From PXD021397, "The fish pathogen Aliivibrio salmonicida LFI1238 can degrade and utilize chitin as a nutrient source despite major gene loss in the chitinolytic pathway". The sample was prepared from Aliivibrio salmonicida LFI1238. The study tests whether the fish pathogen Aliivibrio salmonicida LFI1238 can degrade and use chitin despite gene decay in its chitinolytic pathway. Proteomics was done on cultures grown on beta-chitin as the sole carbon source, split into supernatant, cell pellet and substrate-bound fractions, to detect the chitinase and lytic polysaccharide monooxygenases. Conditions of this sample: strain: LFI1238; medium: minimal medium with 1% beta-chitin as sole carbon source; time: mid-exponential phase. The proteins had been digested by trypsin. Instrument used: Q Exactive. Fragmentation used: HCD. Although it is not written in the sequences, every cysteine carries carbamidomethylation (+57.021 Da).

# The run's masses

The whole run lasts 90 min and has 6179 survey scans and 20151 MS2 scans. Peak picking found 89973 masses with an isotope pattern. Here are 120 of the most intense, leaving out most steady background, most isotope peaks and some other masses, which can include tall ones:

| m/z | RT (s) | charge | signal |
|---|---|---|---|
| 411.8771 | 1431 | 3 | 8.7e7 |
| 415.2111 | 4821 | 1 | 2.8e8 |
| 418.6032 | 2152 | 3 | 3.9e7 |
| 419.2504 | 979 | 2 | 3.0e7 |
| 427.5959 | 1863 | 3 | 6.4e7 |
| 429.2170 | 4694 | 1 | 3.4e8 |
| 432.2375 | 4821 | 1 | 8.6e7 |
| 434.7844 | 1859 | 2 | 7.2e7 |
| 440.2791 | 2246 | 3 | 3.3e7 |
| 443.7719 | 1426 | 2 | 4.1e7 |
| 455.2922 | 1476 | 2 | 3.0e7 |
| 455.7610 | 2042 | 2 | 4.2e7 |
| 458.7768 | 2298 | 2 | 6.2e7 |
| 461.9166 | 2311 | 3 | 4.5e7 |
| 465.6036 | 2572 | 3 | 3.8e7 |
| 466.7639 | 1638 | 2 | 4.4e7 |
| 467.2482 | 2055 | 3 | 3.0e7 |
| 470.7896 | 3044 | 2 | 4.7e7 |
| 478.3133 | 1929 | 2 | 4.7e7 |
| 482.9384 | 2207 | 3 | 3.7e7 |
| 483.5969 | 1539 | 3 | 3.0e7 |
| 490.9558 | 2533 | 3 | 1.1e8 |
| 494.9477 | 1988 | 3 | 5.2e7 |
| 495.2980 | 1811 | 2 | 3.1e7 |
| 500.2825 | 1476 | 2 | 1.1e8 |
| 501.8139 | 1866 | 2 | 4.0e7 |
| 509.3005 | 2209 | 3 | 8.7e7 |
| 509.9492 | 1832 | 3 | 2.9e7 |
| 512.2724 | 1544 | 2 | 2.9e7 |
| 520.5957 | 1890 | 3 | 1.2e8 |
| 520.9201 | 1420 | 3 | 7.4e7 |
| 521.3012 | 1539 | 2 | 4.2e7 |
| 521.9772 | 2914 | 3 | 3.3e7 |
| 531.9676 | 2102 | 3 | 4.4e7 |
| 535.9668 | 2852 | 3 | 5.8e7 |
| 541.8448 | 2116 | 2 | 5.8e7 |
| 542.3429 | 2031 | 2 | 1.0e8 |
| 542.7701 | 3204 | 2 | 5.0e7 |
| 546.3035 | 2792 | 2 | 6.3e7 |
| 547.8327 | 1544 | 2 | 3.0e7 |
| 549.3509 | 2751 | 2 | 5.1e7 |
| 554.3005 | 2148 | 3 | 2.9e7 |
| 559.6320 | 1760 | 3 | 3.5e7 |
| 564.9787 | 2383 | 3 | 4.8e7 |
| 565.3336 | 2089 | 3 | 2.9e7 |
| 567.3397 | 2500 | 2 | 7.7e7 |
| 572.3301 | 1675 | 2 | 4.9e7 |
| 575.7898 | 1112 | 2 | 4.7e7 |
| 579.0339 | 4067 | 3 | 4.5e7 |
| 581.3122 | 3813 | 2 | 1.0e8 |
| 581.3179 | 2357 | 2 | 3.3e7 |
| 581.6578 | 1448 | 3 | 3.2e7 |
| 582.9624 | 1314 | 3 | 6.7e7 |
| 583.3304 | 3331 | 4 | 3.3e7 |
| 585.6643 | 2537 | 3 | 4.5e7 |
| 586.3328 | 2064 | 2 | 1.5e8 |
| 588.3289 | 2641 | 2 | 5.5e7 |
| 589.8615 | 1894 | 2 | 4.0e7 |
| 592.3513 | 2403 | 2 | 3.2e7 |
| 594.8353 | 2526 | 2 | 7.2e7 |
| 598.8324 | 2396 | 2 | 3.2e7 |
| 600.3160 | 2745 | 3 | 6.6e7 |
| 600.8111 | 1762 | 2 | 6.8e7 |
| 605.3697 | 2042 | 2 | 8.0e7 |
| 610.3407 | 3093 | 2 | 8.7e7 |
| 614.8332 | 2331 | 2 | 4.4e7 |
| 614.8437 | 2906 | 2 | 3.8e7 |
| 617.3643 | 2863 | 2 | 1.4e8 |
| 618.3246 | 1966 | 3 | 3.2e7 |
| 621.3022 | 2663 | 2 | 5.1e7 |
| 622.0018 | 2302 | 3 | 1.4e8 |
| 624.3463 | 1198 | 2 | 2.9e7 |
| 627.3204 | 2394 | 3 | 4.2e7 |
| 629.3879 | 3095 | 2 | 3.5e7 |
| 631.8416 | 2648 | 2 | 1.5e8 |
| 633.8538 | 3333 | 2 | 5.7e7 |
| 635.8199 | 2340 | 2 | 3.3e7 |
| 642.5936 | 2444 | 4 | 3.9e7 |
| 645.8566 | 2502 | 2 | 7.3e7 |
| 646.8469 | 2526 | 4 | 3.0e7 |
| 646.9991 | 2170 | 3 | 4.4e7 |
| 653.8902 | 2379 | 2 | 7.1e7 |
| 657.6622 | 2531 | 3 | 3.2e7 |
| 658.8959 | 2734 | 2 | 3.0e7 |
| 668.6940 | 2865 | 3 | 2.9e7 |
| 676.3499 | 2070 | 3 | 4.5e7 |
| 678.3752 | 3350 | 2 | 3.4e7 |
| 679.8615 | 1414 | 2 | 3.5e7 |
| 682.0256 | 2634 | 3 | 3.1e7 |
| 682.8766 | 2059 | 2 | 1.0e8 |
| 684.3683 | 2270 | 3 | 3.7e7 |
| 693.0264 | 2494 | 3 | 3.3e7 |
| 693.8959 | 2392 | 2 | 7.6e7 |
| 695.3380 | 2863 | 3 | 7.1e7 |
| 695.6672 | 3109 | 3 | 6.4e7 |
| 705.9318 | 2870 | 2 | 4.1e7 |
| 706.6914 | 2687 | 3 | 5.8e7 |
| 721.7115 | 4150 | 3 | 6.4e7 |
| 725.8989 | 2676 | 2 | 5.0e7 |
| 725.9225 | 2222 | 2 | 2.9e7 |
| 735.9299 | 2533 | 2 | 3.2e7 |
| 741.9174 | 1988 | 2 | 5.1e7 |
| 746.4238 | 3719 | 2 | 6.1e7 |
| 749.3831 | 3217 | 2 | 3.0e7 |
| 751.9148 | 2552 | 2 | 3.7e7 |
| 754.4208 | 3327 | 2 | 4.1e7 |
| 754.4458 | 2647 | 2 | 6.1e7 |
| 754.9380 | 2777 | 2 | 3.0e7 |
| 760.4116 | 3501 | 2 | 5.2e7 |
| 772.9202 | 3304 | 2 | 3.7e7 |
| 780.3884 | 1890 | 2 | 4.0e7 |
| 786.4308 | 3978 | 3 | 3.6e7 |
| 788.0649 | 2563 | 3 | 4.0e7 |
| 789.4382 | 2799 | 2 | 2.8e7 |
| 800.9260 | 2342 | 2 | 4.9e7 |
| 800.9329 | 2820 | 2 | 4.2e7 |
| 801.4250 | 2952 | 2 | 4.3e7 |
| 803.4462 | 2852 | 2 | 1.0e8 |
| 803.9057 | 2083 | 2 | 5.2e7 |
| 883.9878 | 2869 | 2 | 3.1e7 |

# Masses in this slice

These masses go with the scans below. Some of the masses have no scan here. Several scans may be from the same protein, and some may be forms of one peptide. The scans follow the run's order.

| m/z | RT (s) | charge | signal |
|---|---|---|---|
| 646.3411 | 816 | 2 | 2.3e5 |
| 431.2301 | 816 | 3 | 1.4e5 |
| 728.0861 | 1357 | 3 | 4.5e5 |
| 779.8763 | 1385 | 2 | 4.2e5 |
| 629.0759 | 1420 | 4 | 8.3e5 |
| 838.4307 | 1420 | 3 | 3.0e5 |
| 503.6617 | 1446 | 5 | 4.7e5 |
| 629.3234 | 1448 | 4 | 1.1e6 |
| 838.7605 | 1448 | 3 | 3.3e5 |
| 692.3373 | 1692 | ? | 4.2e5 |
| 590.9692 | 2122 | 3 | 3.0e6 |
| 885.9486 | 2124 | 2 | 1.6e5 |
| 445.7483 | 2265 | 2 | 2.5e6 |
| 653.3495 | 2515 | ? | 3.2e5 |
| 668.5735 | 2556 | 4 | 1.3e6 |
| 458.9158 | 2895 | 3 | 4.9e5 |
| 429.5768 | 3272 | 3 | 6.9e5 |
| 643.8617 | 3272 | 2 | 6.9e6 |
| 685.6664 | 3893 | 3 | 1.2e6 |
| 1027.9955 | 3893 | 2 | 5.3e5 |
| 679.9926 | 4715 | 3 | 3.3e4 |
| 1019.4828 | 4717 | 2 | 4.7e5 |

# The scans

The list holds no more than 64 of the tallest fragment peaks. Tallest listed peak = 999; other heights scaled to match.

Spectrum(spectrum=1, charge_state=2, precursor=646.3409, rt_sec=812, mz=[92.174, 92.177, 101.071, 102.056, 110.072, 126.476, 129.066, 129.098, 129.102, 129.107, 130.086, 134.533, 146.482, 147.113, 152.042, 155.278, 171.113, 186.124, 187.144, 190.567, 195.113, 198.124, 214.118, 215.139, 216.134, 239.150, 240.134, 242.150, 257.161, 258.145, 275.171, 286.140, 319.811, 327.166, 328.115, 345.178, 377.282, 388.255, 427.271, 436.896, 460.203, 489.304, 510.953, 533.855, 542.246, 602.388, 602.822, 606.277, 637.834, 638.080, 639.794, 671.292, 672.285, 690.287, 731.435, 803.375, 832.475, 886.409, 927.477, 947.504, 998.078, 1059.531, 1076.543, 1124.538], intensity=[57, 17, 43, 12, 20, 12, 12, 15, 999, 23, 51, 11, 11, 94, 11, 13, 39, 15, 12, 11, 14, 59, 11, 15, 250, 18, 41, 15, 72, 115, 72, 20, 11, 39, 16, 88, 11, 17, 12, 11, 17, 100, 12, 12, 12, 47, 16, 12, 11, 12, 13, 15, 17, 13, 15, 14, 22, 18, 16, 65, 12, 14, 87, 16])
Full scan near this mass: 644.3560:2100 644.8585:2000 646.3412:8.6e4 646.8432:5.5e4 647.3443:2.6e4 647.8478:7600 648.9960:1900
Annotated peaks: y1 +K (147.113), y2 +Q (275.171), y3 +I (388.255), y4 +T (489.304), y5 +I (602.388), y6 +E (731.435), y7 +T (832.475), y8 +D (947.504), y9 +E (1076.543), y10 2+ +K (602.822), b2 +SK (216.134), b3 +E (345.178), b4 +D (460.203), b6 +TE (690.287), b7 +I (803.375), y1-H2O (129.102), y1-NH3 (130.086), y2-H2O (257.161), y2-NH3 (258.145), y9-NH3 (1059.531), b2-H2O (198.124), b3-H2O (327.166), b6-H2O (672.285), b8-H2O (886.409), precursor-NH3 2+ (637.834), internal IT-CO (187.144), internal IT (215.139), internal IQ (242.150), immonium Q (101.071), immonium E (102.056)
Interpretation: SKEDTEITIQK
Match probability: 99%
Alternatives: none in contention

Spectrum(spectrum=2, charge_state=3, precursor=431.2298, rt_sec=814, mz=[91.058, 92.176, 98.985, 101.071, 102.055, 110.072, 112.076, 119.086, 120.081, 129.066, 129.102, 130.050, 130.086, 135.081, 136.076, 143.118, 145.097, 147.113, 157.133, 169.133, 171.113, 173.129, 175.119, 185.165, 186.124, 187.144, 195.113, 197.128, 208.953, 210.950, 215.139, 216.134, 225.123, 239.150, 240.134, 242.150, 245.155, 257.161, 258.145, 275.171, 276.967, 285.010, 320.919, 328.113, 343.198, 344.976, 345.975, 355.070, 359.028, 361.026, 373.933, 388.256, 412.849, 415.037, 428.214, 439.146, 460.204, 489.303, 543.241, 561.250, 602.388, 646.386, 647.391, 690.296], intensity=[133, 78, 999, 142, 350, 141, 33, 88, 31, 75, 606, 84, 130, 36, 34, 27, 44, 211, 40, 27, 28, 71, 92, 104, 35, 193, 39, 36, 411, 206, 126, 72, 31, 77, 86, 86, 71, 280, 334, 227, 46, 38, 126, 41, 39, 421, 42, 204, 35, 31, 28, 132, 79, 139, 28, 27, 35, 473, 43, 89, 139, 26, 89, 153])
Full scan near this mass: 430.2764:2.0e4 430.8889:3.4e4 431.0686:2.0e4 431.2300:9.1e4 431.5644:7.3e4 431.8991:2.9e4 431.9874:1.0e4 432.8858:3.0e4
Same neutral mass as scan 1, at another charge and at about the same time. Recurring here: that scan's b2, b4, b6, y1, y2, y3, y4 and y5.
Annotated peaks: y1 +K (147.113), y2 +Q (275.171), y3 +I (388.256), y4 +T (489.303), y4 2+ (245.155), y5 +I (602.388), b2 +SK (216.134), b4 +ED (460.204), b5 +T (561.250), b6 +E (690.296), y1-H2O (129.102), y1-NH3 (130.086), y2-H2O (257.161), y2-NH3 (258.145), b5-H2O (543.241), internal TIQ (343.198), immonium Q (101.071), immonium E (102.055)
Interpretation: SKEDTEITIQK
Match probability: 99%
Alternatives: none in contention

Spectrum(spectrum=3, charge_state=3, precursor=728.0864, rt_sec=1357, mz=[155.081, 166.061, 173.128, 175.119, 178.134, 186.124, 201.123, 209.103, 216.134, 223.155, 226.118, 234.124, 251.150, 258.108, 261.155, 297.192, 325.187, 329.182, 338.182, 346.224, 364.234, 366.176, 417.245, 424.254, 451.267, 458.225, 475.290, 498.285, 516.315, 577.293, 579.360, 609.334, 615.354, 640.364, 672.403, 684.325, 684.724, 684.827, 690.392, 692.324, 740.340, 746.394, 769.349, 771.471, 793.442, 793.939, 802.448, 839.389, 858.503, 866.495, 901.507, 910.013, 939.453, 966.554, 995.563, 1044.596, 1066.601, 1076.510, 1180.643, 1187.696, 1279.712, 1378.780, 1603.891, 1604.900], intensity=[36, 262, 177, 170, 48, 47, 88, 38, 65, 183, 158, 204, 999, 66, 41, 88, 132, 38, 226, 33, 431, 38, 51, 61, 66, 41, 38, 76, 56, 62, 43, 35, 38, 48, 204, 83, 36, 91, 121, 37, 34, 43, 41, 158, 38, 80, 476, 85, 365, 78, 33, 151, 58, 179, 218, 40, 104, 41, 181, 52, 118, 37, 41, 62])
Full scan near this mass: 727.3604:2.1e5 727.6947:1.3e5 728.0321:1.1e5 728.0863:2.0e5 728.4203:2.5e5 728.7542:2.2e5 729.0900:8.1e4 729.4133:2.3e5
Annotated peaks: y1 +R (175.119), y3 +IE (417.245), y4 +V (516.315), y6 +GV (672.403), y7 +V (771.471), y8 +S (858.503), y9 +H (995.563), y9 2+ (498.285), y10 +A (1066.601), y11 +N (1180.643), y12 +V (1279.712), y12 2+ (640.364), y13 +V (1378.780), y16 +PGA (1603.891), y16 2+ (802.448), y17 2+ +K (866.495), y18 2+ +S (910.013), y19 2+ +L (966.554), y20 3+ +H (690.392), b2 +IH (251.150), b3 +L (364.234), b4 +S (451.267), b5 +K (579.360), b12 (1187.696), y16-H2O 2+ (793.442), y16-NH3 2+ (793.939), y18-NH3 2+ (901.507), b3-H2O (346.224), a2 (223.155), internal PG (155.081), internal AH (209.103), internal SK (216.134), internal PGA (226.118), internal PGAV (325.187), internal PGAVV (424.254), y16 M+1 (1604.900)
Interpretation: IHLSKPGAVVNAHSVGVVIER
Match probability: 99%
Alternatives: none in contention
Probable co-eluting peptide: SIQEIIEPGHHAVATSGDYR (3+, m/z 727.36): b2 (201.123), b3 (329.182), y2 (338.182), b4 (458.225), y7 (769.349), y9 (939.453), y10 (1076.510)

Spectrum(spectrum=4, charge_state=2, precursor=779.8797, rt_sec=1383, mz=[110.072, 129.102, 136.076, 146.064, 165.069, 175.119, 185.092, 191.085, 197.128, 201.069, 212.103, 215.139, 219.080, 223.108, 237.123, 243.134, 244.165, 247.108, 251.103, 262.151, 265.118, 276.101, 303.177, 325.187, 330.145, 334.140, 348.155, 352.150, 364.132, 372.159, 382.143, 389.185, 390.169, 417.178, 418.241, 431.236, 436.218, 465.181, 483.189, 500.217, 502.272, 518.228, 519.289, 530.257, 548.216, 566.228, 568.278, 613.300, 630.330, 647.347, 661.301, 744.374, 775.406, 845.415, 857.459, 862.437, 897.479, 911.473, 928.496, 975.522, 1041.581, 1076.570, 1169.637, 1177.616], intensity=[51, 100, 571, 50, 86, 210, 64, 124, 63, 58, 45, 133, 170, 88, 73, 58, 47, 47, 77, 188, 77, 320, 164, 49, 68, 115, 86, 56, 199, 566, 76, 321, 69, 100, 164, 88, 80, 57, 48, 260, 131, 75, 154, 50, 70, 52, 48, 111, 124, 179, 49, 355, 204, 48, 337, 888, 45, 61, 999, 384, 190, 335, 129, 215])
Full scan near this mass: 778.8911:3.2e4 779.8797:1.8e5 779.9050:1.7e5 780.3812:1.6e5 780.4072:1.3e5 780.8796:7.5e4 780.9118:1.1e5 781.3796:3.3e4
Annotated peaks: y1 +R (175.119), y2 +S (262.151), y4 +GV (418.241), y5 +T (519.289), y6 +Q (647.347), y7 +Q (775.406), y8 +S (862.437), y9 +L (975.522), y10 +T (1076.570), y11 +T (1177.616), b2 +MS (219.080), b3 +Y (382.143), b4 +T (483.189), y8-NH3 (845.415), b2-H2O (201.069), b3-H2O (364.132), b4-H2O (465.181), b5-H2O (566.228), a2 (191.085), internal TL-H2O (197.128), internal TL (215.139), internal SY-CO (223.108), internal YT-CO (237.123), internal YT-H2O (247.108), internal SY (251.103), internal YT (265.118), internal SYT-H2O (334.140), internal SYT (352.150), immonium Y (136.076)
Interpretation: MSYTTLSQQTGVSR
Match probability: 99%
Alternatives: none in contention
Probable co-eluting peptide: EIM[Oxidation]QIALNQAQGAR (2+, m/z 779.91): b2 (243.134), y3 (303.177), b3 (390.169), y4 (431.236), y5 (502.272), b4 (518.228), y6 (630.330), y7 (744.374), y8 (857.459), y9 (928.496), y10 (1041.581), y11 (1169.637)

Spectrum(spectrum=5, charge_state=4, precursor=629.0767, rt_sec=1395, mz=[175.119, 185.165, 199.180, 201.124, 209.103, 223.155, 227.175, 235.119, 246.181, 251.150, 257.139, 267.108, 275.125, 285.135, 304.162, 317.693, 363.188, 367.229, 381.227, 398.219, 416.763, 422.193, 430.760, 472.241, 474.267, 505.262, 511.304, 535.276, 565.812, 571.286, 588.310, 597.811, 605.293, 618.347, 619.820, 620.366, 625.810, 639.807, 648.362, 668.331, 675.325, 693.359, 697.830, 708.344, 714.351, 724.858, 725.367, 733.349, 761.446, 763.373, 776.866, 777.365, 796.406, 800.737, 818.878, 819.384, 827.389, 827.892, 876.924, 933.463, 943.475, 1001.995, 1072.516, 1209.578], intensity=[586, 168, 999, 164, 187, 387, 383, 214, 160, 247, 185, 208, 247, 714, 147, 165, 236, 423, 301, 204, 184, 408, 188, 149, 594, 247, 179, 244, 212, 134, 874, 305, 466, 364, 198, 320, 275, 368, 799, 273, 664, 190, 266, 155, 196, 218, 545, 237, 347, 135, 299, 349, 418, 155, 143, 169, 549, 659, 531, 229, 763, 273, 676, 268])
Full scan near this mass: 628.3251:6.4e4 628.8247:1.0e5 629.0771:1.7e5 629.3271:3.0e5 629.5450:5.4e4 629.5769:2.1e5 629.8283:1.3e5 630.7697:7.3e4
Annotated peaks: y1 +R (175.119), y2 +E (304.162), y4 +GI (474.267), y5 +N (588.310), y6 +H (725.367), y6 2+ (363.188), y7 +A (796.406), y8 +F (943.475), y8 2+ (472.241), y9 +E (1072.516), y10 +H (1209.578), y10 2+ (605.293), y12 2+ +NA (697.830), y13 2+ +A (733.349), y14 2+ +S (776.866), y15 2+ +T (827.389), y16 2+ +V (876.924), y17 2+ +I (933.463), y18 2+ +H (1001.995), y18 3+ (668.331), y21 3+ +LFH (800.737), b2 +LL (227.175), b4 +FH (511.304), b5 +H (648.362), b6 +I (761.446), b6 2+ (381.227), b7 2+ +V (430.760), y5-NH3 (571.286), y6-NH3 (708.344), y15-NH3 2+ (818.878), a2 (199.180), a5 (620.366), internal VT (201.124), internal AH (209.103), internal HI-CO (223.155), internal HI (251.150), internal FH-CO (257.139), internal HE (267.108), internal HH (275.125), internal FH (285.135), internal LFH (398.219), internal FHH (422.193), internal LFHH (535.276), y14 2+ M+1 (777.365), y15-NH3 2+ M+1 (819.384), y15 2+ M+1 (827.892)
Interpretation: LLFHHIVTSANAHEFAHNGIER
Match probability: 99%
Alternatives: none in contention

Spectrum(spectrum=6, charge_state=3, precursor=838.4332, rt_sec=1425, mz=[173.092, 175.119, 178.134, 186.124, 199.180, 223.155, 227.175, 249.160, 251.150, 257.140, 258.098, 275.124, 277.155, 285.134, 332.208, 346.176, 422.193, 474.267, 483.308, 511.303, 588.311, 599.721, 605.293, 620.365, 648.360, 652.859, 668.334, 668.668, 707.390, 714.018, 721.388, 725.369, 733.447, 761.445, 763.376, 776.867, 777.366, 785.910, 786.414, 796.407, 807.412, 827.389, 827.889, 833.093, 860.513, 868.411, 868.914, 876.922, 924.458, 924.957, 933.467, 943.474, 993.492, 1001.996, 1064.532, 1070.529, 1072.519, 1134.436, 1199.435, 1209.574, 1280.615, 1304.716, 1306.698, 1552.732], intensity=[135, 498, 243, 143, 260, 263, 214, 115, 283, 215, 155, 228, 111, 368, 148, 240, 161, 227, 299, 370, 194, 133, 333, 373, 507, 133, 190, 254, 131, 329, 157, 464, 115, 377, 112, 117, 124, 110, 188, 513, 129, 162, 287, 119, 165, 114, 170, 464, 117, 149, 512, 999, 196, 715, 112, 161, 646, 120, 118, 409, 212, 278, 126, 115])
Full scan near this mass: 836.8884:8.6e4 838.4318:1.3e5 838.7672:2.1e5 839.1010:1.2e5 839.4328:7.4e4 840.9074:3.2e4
The same neutral mass as scan 5, at another charge and at about the same time. Shared peaks include scan 5's y9, y10, y10 2+, y14 2+, y15 2+, y16 2+, y17 2+ and y18 2+.
Annotated peaks: y1 +R (175.119), y4 +GIE (474.267), y5 +N (588.311), y6 +H (725.369), y7 +A (796.407), y8 +F (943.474), y9 +E (1072.519), y10 +H (1209.574), y10 2+ (605.293), y11 +A (1280.615), y14 +SAN (1552.732), y14 2+ (776.867), y15 2+ +T (827.389), y16 2+ +V (876.922), y17 2+ +I (933.467), y18 2+ +H (1001.996), y19 2+ +H (1070.529), y19 3+ (714.018), b2 +LL (227.175), b4 +FH (511.303), b5 +H (648.360), b6 +I (761.445), b7 +V (860.513), b12 (1304.716), b12 2+ (652.859), b13 2+ +H (721.388), b14 2+ +E (785.910), y16-NH3 2+ (868.411), y17-H2O 2+ (924.458), y17-NH3 2+ (924.957), a2 (199.180), a4 (483.308), a5 (620.365), a6 (733.447), internal HI-CO (223.155), internal HI (251.150), internal FH-CO (257.140), internal HH (275.124), internal FH (285.134), internal FHH (422.193), y14 2+ M+1 (777.366), b14 2+ M+1 (786.414), y15 2+ M+1 (827.889), y16-NH3 2+ M+1 (868.914)
Interpretation: LLFHHIVTSANAHEFAHNGIER
Match probability: 99%
Alternatives: none in contention

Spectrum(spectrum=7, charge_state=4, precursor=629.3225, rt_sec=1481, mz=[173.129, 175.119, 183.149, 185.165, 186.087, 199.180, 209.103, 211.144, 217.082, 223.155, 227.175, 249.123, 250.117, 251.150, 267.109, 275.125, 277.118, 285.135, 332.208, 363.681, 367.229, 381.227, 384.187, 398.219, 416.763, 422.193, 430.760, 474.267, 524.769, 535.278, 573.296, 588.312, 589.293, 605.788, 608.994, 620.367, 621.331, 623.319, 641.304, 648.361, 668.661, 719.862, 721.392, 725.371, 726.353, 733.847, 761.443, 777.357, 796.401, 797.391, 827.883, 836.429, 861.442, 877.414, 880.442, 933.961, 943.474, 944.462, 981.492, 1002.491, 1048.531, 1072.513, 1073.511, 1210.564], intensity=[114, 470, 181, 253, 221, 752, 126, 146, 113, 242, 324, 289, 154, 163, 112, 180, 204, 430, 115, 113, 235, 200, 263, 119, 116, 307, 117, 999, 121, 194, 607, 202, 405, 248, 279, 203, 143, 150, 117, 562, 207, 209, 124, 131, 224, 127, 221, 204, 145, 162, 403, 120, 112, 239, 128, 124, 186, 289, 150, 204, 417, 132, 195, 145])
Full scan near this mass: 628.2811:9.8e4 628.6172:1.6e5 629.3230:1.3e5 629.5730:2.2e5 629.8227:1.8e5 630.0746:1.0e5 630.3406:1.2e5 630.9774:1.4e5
Compared with scan 6, the neutral mass is about 0.98 Da heavier. Recurring here: scan 6's b2, b5, b6, b13 2+, y1 and y4. Shifted by that mass: that scan's y5 to 589.293, y6 to 726.353, y7 to 797.391, y8 to 944.462, y9 to 1073.511.
Annotated peaks: y1 +R (175.119), y4 +GIE (474.267), y5 +N[Deamidated] (589.293), y6 +H (726.353), y6 2+ (363.681), y7 +A (797.391), y8 +F (944.462), y9 +E (1073.511), y10 +H (1210.564), y10 2+ (605.788), y11 2+ +A (641.304), y13 2+ +AN (733.847), y14 2+ +S (777.357), y15 2+ +T (827.883), y16 2+ +V (877.414), y17 2+ +I (933.961), y18 2+ +H (1002.491), y18 3+ (668.661), b2 +LL (227.175), b5 +FHH (648.361), b6 +I (761.443), b6 2+ (381.227), b7 2+ +V (430.760), b13 2+ (721.392), b15 3+ +EF (573.296), a2 (199.180), a5 (620.367), internal AN (186.087), internal AH (209.103), internal HI-CO (223.155), internal EF-CO (249.123), internal HI (251.150), internal HE (267.109), internal HH (275.125), internal EF (277.118), internal FH (285.135), internal LFH (398.219), internal FHH (422.193), internal LFHH (535.278)
Interpretation: LLFHHIVTSANAHEFAHN[Deamidated]GIER
Match probability: 98%
Alternatives: none in contention

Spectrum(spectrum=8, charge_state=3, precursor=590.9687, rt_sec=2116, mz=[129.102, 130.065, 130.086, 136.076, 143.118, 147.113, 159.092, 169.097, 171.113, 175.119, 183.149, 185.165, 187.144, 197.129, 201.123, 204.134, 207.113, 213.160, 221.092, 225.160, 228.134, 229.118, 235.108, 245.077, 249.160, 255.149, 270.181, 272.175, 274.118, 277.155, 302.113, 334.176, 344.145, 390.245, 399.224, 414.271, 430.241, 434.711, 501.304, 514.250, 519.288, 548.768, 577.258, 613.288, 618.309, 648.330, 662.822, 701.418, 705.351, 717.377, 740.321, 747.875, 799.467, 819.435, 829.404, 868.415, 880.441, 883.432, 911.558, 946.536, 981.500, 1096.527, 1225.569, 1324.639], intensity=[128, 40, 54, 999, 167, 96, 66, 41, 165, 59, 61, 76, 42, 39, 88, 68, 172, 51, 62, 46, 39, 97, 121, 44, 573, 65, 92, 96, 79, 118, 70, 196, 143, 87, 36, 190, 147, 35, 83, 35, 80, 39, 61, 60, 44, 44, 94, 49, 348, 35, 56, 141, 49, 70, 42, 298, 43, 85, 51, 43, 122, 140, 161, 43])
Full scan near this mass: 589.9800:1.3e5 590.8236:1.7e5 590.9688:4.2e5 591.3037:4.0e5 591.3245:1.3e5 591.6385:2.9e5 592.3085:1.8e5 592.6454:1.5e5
Annotated peaks: y1 +K (147.113), y3 +SR (390.245), y4 +E (519.288), y5 +E (648.330), y6 +G (705.351), y7 +Y (868.415), y7 2+ (434.711), y8 +L (981.500), y9 +D (1096.527), y9 2+ (548.768), y10 +E (1225.569), y10 2+ (613.288), y11 +V (1324.639), y11 2+ (662.822), y13 2+ +GL (747.875), y14 2+ +Y (829.404), b2 +LY (277.155), b3 +G (334.176), y1-H2O (129.102), y1-NH3 (130.086), a2 (249.160), internal GL-CO (143.118), internal GL (171.113), internal LV-CO (185.165), internal VE-CO (201.123), internal LV (213.160), internal YG (221.092), internal VE (229.118), internal ED (245.077), internal GLV (270.181), internal VED (344.145), internal GLVE (399.224), immonium Y (136.076)
Interpretation: LYGLVEDLYGEESRK
Match probability: 99%
Alternatives: none in contention

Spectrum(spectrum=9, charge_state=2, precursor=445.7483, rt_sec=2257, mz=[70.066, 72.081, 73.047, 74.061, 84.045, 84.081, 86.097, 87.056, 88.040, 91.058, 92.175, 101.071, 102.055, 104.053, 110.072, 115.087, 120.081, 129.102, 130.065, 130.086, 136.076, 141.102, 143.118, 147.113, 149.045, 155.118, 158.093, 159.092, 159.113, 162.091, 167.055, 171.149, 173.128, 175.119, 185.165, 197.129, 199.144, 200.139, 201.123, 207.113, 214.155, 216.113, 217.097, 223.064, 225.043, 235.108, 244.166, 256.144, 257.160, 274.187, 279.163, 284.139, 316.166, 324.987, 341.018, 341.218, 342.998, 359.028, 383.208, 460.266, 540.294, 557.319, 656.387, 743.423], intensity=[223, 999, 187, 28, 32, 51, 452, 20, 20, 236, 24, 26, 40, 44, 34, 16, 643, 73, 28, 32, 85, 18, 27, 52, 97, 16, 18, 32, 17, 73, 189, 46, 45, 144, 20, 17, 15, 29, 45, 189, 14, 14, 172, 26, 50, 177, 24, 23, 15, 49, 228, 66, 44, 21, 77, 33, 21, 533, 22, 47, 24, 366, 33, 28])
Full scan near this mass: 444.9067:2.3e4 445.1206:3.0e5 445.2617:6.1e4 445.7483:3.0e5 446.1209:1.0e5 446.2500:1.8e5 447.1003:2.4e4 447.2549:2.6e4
Annotated peaks: y1 +R (175.119), y2 +V (274.187), y3 +W (460.266), y4 +P (557.319), y4 2+ (279.163), y5 +V (656.387), y6 +S (743.423), b2 +FS (235.108), y1-NH3 (158.093), y2-NH3 (257.160), y4-NH3 (540.294), b2-H2O (217.097), b3-H2O (316.166), a2 (207.113), internal VP (197.129), internal PW-CO (256.144), internal PW (284.139), internal VPW (383.208), immonium P (70.066), immonium V (72.081), immonium F (120.081), immonium W (159.092)
Interpretation: FSVPWVR
Match probability: 99%
Alternatives: none in contention

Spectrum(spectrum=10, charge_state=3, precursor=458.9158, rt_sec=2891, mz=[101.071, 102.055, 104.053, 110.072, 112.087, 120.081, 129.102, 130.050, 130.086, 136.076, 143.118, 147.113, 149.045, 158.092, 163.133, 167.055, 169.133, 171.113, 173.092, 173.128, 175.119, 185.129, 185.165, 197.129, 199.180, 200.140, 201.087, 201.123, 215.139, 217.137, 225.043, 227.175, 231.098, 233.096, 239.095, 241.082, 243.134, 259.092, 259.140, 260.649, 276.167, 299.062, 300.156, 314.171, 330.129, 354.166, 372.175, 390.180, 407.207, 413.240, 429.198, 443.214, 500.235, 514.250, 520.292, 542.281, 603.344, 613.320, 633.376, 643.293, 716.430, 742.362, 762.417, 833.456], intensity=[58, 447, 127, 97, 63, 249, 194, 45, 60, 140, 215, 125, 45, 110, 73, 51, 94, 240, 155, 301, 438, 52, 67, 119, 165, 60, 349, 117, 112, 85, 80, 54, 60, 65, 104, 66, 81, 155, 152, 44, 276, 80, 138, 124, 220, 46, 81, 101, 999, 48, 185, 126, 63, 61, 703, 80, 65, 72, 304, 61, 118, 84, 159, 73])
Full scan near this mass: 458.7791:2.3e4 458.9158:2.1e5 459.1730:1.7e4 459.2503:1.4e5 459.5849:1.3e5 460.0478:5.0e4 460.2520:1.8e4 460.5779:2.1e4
Annotated peaks: y1 +R (175.119), y2 +T (276.167), y3 +M (407.207), y4 +I (520.292), y4 2+ (260.649), y5 +L (633.376), y6 +E (762.417), y7 +A (833.456), b2 +VA (171.113), b3 +E (300.156), b4 +E (429.198), b5 +I (542.281), b6 +A (613.320), b7 +E (742.362), y1-NH3 (158.092), y2-NH3 (259.140), y3-NH3 (390.180), a2 (143.118), internal AE-CO (173.092), internal IA (185.129), internal LI-CO (199.180), internal AE (201.087), internal EI-CO (215.139), internal LI (227.175), internal EE-CO (231.098), internal MT (233.096), internal EE-H2O (241.082), internal EI (243.134), internal EE (259.092), internal EIA (314.171), internal AEE (330.129), internal EEI-H2O (354.166), internal EEI (372.175), internal AEEI (443.214), immonium E (102.055), immonium M (104.053), immonium R-NH3 (112.087)
Interpretation: VAEEIAELIMTR
Match probability: 99%
Alternatives: none in contention

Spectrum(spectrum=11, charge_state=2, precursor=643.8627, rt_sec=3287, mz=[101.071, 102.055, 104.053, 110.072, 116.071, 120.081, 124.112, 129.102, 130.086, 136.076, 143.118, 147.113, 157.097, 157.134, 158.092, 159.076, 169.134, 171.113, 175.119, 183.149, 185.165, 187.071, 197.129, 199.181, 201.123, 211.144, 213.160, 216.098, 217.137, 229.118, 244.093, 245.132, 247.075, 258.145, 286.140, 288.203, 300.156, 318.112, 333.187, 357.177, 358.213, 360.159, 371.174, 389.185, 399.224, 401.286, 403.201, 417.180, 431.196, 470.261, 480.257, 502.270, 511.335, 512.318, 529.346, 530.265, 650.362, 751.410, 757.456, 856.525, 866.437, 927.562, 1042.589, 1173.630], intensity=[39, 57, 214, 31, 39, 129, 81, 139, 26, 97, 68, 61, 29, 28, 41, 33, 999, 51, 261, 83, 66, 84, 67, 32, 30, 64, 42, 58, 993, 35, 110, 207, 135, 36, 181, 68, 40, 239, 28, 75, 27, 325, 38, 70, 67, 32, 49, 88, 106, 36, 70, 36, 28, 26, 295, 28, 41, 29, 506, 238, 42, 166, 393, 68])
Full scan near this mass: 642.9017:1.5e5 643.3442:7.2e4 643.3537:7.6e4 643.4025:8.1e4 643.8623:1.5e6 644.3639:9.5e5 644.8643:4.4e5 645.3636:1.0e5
Annotated peaks: y1 +R (175.119), y2 +L (288.203), y3 +L (401.286), y4 +Q (529.346), y6 +ID (757.456), y7 +V (856.525), y8 +A (927.562), y9 +D (1042.589), y10 +M (1173.630), b2 +IM (245.132), b3 +D (360.159), b4 +A (431.196), b5 +V (530.265), y1-NH3 (158.092), y4-H2O (511.335), y4-NH3 (512.318), a2 (217.137), a4 (403.201), a5 (502.270), internal AV-CO (143.118), internal DA-CO (159.076), internal AV (171.113), internal VI-CO (185.165), internal DA (187.071), internal ID-CO (201.123), internal VI (213.160), internal DQ-CO (216.098), internal ID (229.118), internal DQ (244.093), internal MD (247.075), internal DAV (286.140), internal MDA (318.112), internal IDQ (357.177), internal DAVI (399.224), internal MDAV (417.180), internal IDQL (470.261), immonium Q (101.071), immonium M (104.053)
Interpretation: IMDAVIDQLLR
Match probability: 99%
Alternatives: none in contention

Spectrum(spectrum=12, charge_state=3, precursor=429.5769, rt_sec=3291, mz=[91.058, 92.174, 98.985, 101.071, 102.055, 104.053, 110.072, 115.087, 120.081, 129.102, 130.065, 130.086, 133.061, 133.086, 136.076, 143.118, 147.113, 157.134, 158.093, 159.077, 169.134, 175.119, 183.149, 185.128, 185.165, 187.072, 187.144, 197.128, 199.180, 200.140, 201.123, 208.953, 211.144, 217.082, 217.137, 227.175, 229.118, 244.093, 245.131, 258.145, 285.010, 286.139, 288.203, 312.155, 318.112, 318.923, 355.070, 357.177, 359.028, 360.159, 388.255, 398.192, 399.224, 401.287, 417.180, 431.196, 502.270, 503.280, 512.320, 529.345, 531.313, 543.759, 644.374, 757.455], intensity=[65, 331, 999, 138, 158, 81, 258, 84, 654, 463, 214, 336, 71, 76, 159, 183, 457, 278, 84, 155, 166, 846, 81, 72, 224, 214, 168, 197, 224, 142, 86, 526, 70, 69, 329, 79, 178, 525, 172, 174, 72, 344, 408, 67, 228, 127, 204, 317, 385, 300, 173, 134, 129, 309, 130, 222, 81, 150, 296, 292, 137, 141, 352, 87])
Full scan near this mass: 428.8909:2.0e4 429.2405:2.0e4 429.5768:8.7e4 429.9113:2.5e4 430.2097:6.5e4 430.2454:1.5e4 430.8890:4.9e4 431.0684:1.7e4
Same neutral mass as scan 11, in a different charge state and at about the same time. The peaks in common include that scan's b2, b3, b4, y1, y2, y3, y4 and y6.
Annotated peaks: y1 +R (175.119), y2 +L (288.203), y3 +L (401.287), y4 +Q (529.345), y5 +D (644.374), y6 +I (757.455), b2 +IM (245.131), b3 +D (360.159), b4 +A (431.196), y1-NH3 (158.093), y4-NH3 (512.320), a2 (217.137), internal DAV (286.139), internal MDA (318.112), internal IDQ (357.177), internal DAVI (399.224), internal MDAV (417.180), immonium Q (101.071), immonium M (104.053)
Interpretation: IMDAVIDQLLR
Match probability: 99%
Alternatives: none in contention

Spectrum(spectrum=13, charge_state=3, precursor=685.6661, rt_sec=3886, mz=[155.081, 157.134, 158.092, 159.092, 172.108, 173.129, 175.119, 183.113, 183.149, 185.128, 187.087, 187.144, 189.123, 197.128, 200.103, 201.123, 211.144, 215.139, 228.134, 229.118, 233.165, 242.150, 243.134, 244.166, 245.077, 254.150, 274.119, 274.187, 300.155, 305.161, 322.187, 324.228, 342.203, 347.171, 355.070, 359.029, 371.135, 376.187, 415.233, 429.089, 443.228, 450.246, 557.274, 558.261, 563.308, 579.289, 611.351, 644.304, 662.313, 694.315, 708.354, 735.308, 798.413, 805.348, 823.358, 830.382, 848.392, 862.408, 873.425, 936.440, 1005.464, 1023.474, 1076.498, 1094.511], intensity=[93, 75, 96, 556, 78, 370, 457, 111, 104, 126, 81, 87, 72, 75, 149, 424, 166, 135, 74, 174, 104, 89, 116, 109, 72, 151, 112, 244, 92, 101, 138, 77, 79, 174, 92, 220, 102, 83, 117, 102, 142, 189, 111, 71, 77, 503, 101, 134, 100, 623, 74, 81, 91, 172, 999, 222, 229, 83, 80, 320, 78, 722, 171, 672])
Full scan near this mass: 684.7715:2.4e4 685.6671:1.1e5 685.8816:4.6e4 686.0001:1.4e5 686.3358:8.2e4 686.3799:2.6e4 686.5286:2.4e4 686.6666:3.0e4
Annotated peaks: y1 +R (175.119), y2 +F (322.187), y3 +Q (450.246), y4 +E (579.289), y5 +D (694.315), y6 +E (823.358), y7 +L (936.440), y8 +S (1023.474), y9 +A (1094.511), b2 +QA (200.103), b3 +F (347.171), b6 +IDS (662.313), b7 +W (848.392), y1-NH3 (158.092), y2-NH3 (305.161), y6-H2O (805.348), y8-H2O (1005.464), y9-H2O (1076.498), b4-NH3 (443.228), b5-H2O (557.274), b5-NH3 (558.261), b6-H2O (644.304), b7-H2O (830.382), a2 (172.108), internal IA-CO (157.134), internal SL-CO (173.129), internal SL-H2O (183.113), internal IA (185.128), internal SL (201.123), internal LE-CO (215.139), internal ID (229.118), internal LE (243.134), internal ED (245.077), internal SW (274.119), internal FID (376.187), immonium W (159.092)
Interpretation: QAFIDSWIASLEDEQFR
Match probability: 99%
Alternatives: none in contention

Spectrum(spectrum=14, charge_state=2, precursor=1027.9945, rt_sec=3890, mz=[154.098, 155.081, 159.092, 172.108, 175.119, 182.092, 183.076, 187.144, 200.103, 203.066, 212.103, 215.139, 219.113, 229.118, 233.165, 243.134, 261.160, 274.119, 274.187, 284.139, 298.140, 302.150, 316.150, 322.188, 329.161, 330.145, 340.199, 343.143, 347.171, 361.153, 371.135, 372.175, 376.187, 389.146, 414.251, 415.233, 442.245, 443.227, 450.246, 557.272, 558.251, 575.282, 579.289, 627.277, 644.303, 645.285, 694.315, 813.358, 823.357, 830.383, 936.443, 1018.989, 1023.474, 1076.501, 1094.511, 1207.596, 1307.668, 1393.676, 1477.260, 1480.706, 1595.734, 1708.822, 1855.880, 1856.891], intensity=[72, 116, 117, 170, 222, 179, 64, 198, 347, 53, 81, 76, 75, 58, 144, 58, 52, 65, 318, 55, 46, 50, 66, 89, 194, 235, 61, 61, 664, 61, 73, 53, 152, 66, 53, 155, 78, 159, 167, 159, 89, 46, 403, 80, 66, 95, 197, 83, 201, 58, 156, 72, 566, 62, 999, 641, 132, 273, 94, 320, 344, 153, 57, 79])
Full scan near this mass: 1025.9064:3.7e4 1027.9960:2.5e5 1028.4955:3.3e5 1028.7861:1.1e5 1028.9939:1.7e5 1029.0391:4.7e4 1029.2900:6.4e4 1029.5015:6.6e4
Same neutral mass as scan 13, in a different charge state and at about the same time. Shared peaks include that scan's y2, y3, y4, y5, y6, y7, y8 and y9.
Annotated peaks: y1 +R (175.119), y2 +F (322.188), y3 +Q (450.246), y4 +E (579.289), y5 +D (694.315), y6 +E (823.357), y7 +L (936.443), y8 +S (1023.474), y9 +A (1094.511), y10 +I (1207.596), y11 +W (1393.676), y12 +S (1480.706), y13 +D (1595.734), y14 +I (1708.822), y15 +F (1855.880), b2 +QA (200.103), b3 +F (347.171), b5 +ID (575.282), y9-H2O (1076.501), b2-H2O (182.092), b2-NH3 (183.076), b3-H2O (329.161), b3-NH3 (330.145), b4-H2O (442.245), b4-NH3 (443.227), b5-H2O (557.272), b5-NH3 (558.251), b6-H2O (644.303), b6-NH3 (645.285), b7-H2O (830.383), a2 (172.108), precursor-H2O 2+ (1018.989), internal DS (203.066), internal LE-CO (215.139), internal AF (219.113), internal ID (229.118), internal FI-CO (233.165), internal LE (243.134), internal FI (261.160), internal SW (274.119), internal IDS-H2O (298.140), internal IDS (316.150), internal DSW-H2O (371.135), internal FID (376.187), internal DSW (389.146), immonium W (159.092), y15 M+1 (1856.891)
Interpretation: QAFIDSWIASLEDEQFR
Match probability: 99%
Alternatives: none in contention

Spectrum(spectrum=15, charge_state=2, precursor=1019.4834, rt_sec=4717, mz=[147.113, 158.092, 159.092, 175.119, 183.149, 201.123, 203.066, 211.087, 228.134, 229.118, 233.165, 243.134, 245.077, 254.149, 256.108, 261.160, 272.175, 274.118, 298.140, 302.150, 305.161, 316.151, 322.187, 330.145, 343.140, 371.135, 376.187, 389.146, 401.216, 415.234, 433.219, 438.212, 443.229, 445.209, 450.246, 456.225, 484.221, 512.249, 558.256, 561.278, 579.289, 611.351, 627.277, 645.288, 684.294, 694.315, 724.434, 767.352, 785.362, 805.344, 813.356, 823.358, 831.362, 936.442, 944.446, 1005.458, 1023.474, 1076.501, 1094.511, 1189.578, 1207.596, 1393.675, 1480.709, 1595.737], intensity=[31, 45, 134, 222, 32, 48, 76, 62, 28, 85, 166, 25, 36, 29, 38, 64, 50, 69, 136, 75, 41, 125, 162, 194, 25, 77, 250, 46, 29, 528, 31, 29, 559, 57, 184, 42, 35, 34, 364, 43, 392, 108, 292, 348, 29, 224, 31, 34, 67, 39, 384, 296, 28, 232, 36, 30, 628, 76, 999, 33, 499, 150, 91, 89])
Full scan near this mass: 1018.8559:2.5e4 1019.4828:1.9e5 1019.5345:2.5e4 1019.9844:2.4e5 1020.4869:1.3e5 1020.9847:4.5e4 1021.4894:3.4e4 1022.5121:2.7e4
Relative to scan 14, this peptide measures about 17.02 Da lighter. Recurring here: that scan's y6, y7, y8, y9, y10, y11, y12 and y13. Shifted by that mass: that scan's b3 to 330.145, b5 to 558.256.
Annotated peaks: y1 +R (175.119), y2 +F (322.187), y3 +Q (450.246), y4 +E (579.289), y5 +D (694.315), y6 +E (823.358), y7 +L (936.442), y8 +S (1023.474), y9 +A (1094.511), y10 +I (1207.596), y11 +W (1393.675), y12 +S (1480.709), y13 +D (1595.737), b3 +[Gln->pyro-Glu]-QAF (330.145), b4 +I (443.229), b5 +D (558.256), b6 +S (645.288), b7 +W (831.362), b8 +I (944.446), y1-NH3 (158.092), y2-NH3 (305.161), y3-NH3 (433.219), y4-H2O (561.278), y6-H2O (805.344), y8-H2O (1005.458), y9-H2O (1076.501), y10-H2O (1189.578), b6-H2O (627.277), b7-H2O (813.356), a3 (302.150), a4 (415.234), internal SL (201.123), internal DS (203.066), internal ID (229.118), internal FI-CO (233.165), internal LE (243.134), internal ED (245.077), internal SW-H2O (256.108), internal FI (261.160), internal SW (274.118), internal IDS-H2O (298.140), internal IDS (316.151), internal DSW-H2O (371.135), internal FID (376.187), internal DSW (389.146), immonium W (159.092)
Interpretation: [Gln->pyro-Glu]-QAFIDSWIASLEDEQFR
Match probability: 99%
Alternatives: none in contention

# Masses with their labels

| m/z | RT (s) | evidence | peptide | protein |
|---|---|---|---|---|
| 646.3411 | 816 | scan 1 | SKEDTEITIQK | luxT |
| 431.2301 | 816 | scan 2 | SKEDTEITIQK | luxT |
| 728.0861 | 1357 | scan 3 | IHLSKPGAVVNAHSVGVVIER | folB |
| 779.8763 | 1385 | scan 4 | MSYTTLSQQTGVSR | luxT |
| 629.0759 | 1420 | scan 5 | LLFHHIVTSANAHEFAHNGIER | luxT |
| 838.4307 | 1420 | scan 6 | LLFHHIVTSANAHEFAHNGIER | luxT |
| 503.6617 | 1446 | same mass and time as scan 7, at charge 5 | LLFHHIVTSANAHEFAHN[Deamidated]GIER | luxT |
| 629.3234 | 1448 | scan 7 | LLFHHIVTSANAHEFAHN[Deamidated]GIER | luxT |
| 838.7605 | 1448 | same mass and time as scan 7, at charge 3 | LLFHHIVTSANAHEFAHN[Deamidated]GIER | luxT |
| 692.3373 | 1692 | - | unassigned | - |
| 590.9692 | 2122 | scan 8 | LYGLVEDLYGEESRK | luxT |
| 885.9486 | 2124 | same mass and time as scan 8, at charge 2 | LYGLVEDLYGEESRK | luxT |
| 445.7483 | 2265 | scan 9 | FSVPWVR | folB |
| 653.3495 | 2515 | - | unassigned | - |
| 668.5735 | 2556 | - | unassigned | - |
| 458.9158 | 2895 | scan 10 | VAEEIAELIMTR | folB |
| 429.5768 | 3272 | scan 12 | IMDAVIDQLLR | luxT |
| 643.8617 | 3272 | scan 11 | IMDAVIDQLLR | luxT |
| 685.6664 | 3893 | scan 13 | QAFIDSWIASLEDEQFR | luxT |
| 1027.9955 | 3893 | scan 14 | QAFIDSWIASLEDEQFR | luxT |
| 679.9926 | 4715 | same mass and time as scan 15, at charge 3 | [Gln->pyro-Glu]-QAFIDSWIASLEDEQFR | luxT |
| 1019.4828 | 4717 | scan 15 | [Gln->pyro-Glu]-QAFIDSWIASLEDEQFR | luxT |

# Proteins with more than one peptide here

- Scans 1, 2, 4, 5, 6, 7, 8, 11, 12, 13, 14 and 15: 6 peptides of HTH-type transcriptional regulator LuxT (luxT, B6ERN7). These scans cover residues 5-26, 32-45, 81-97 and 102-138 of its 153 residues.
- Scans 3, 9 and 10: 3 peptides of 7,8-dihydroneopterin aldolase (folB, B6EM13). These scans cover residues 75-114 of its 117 residues.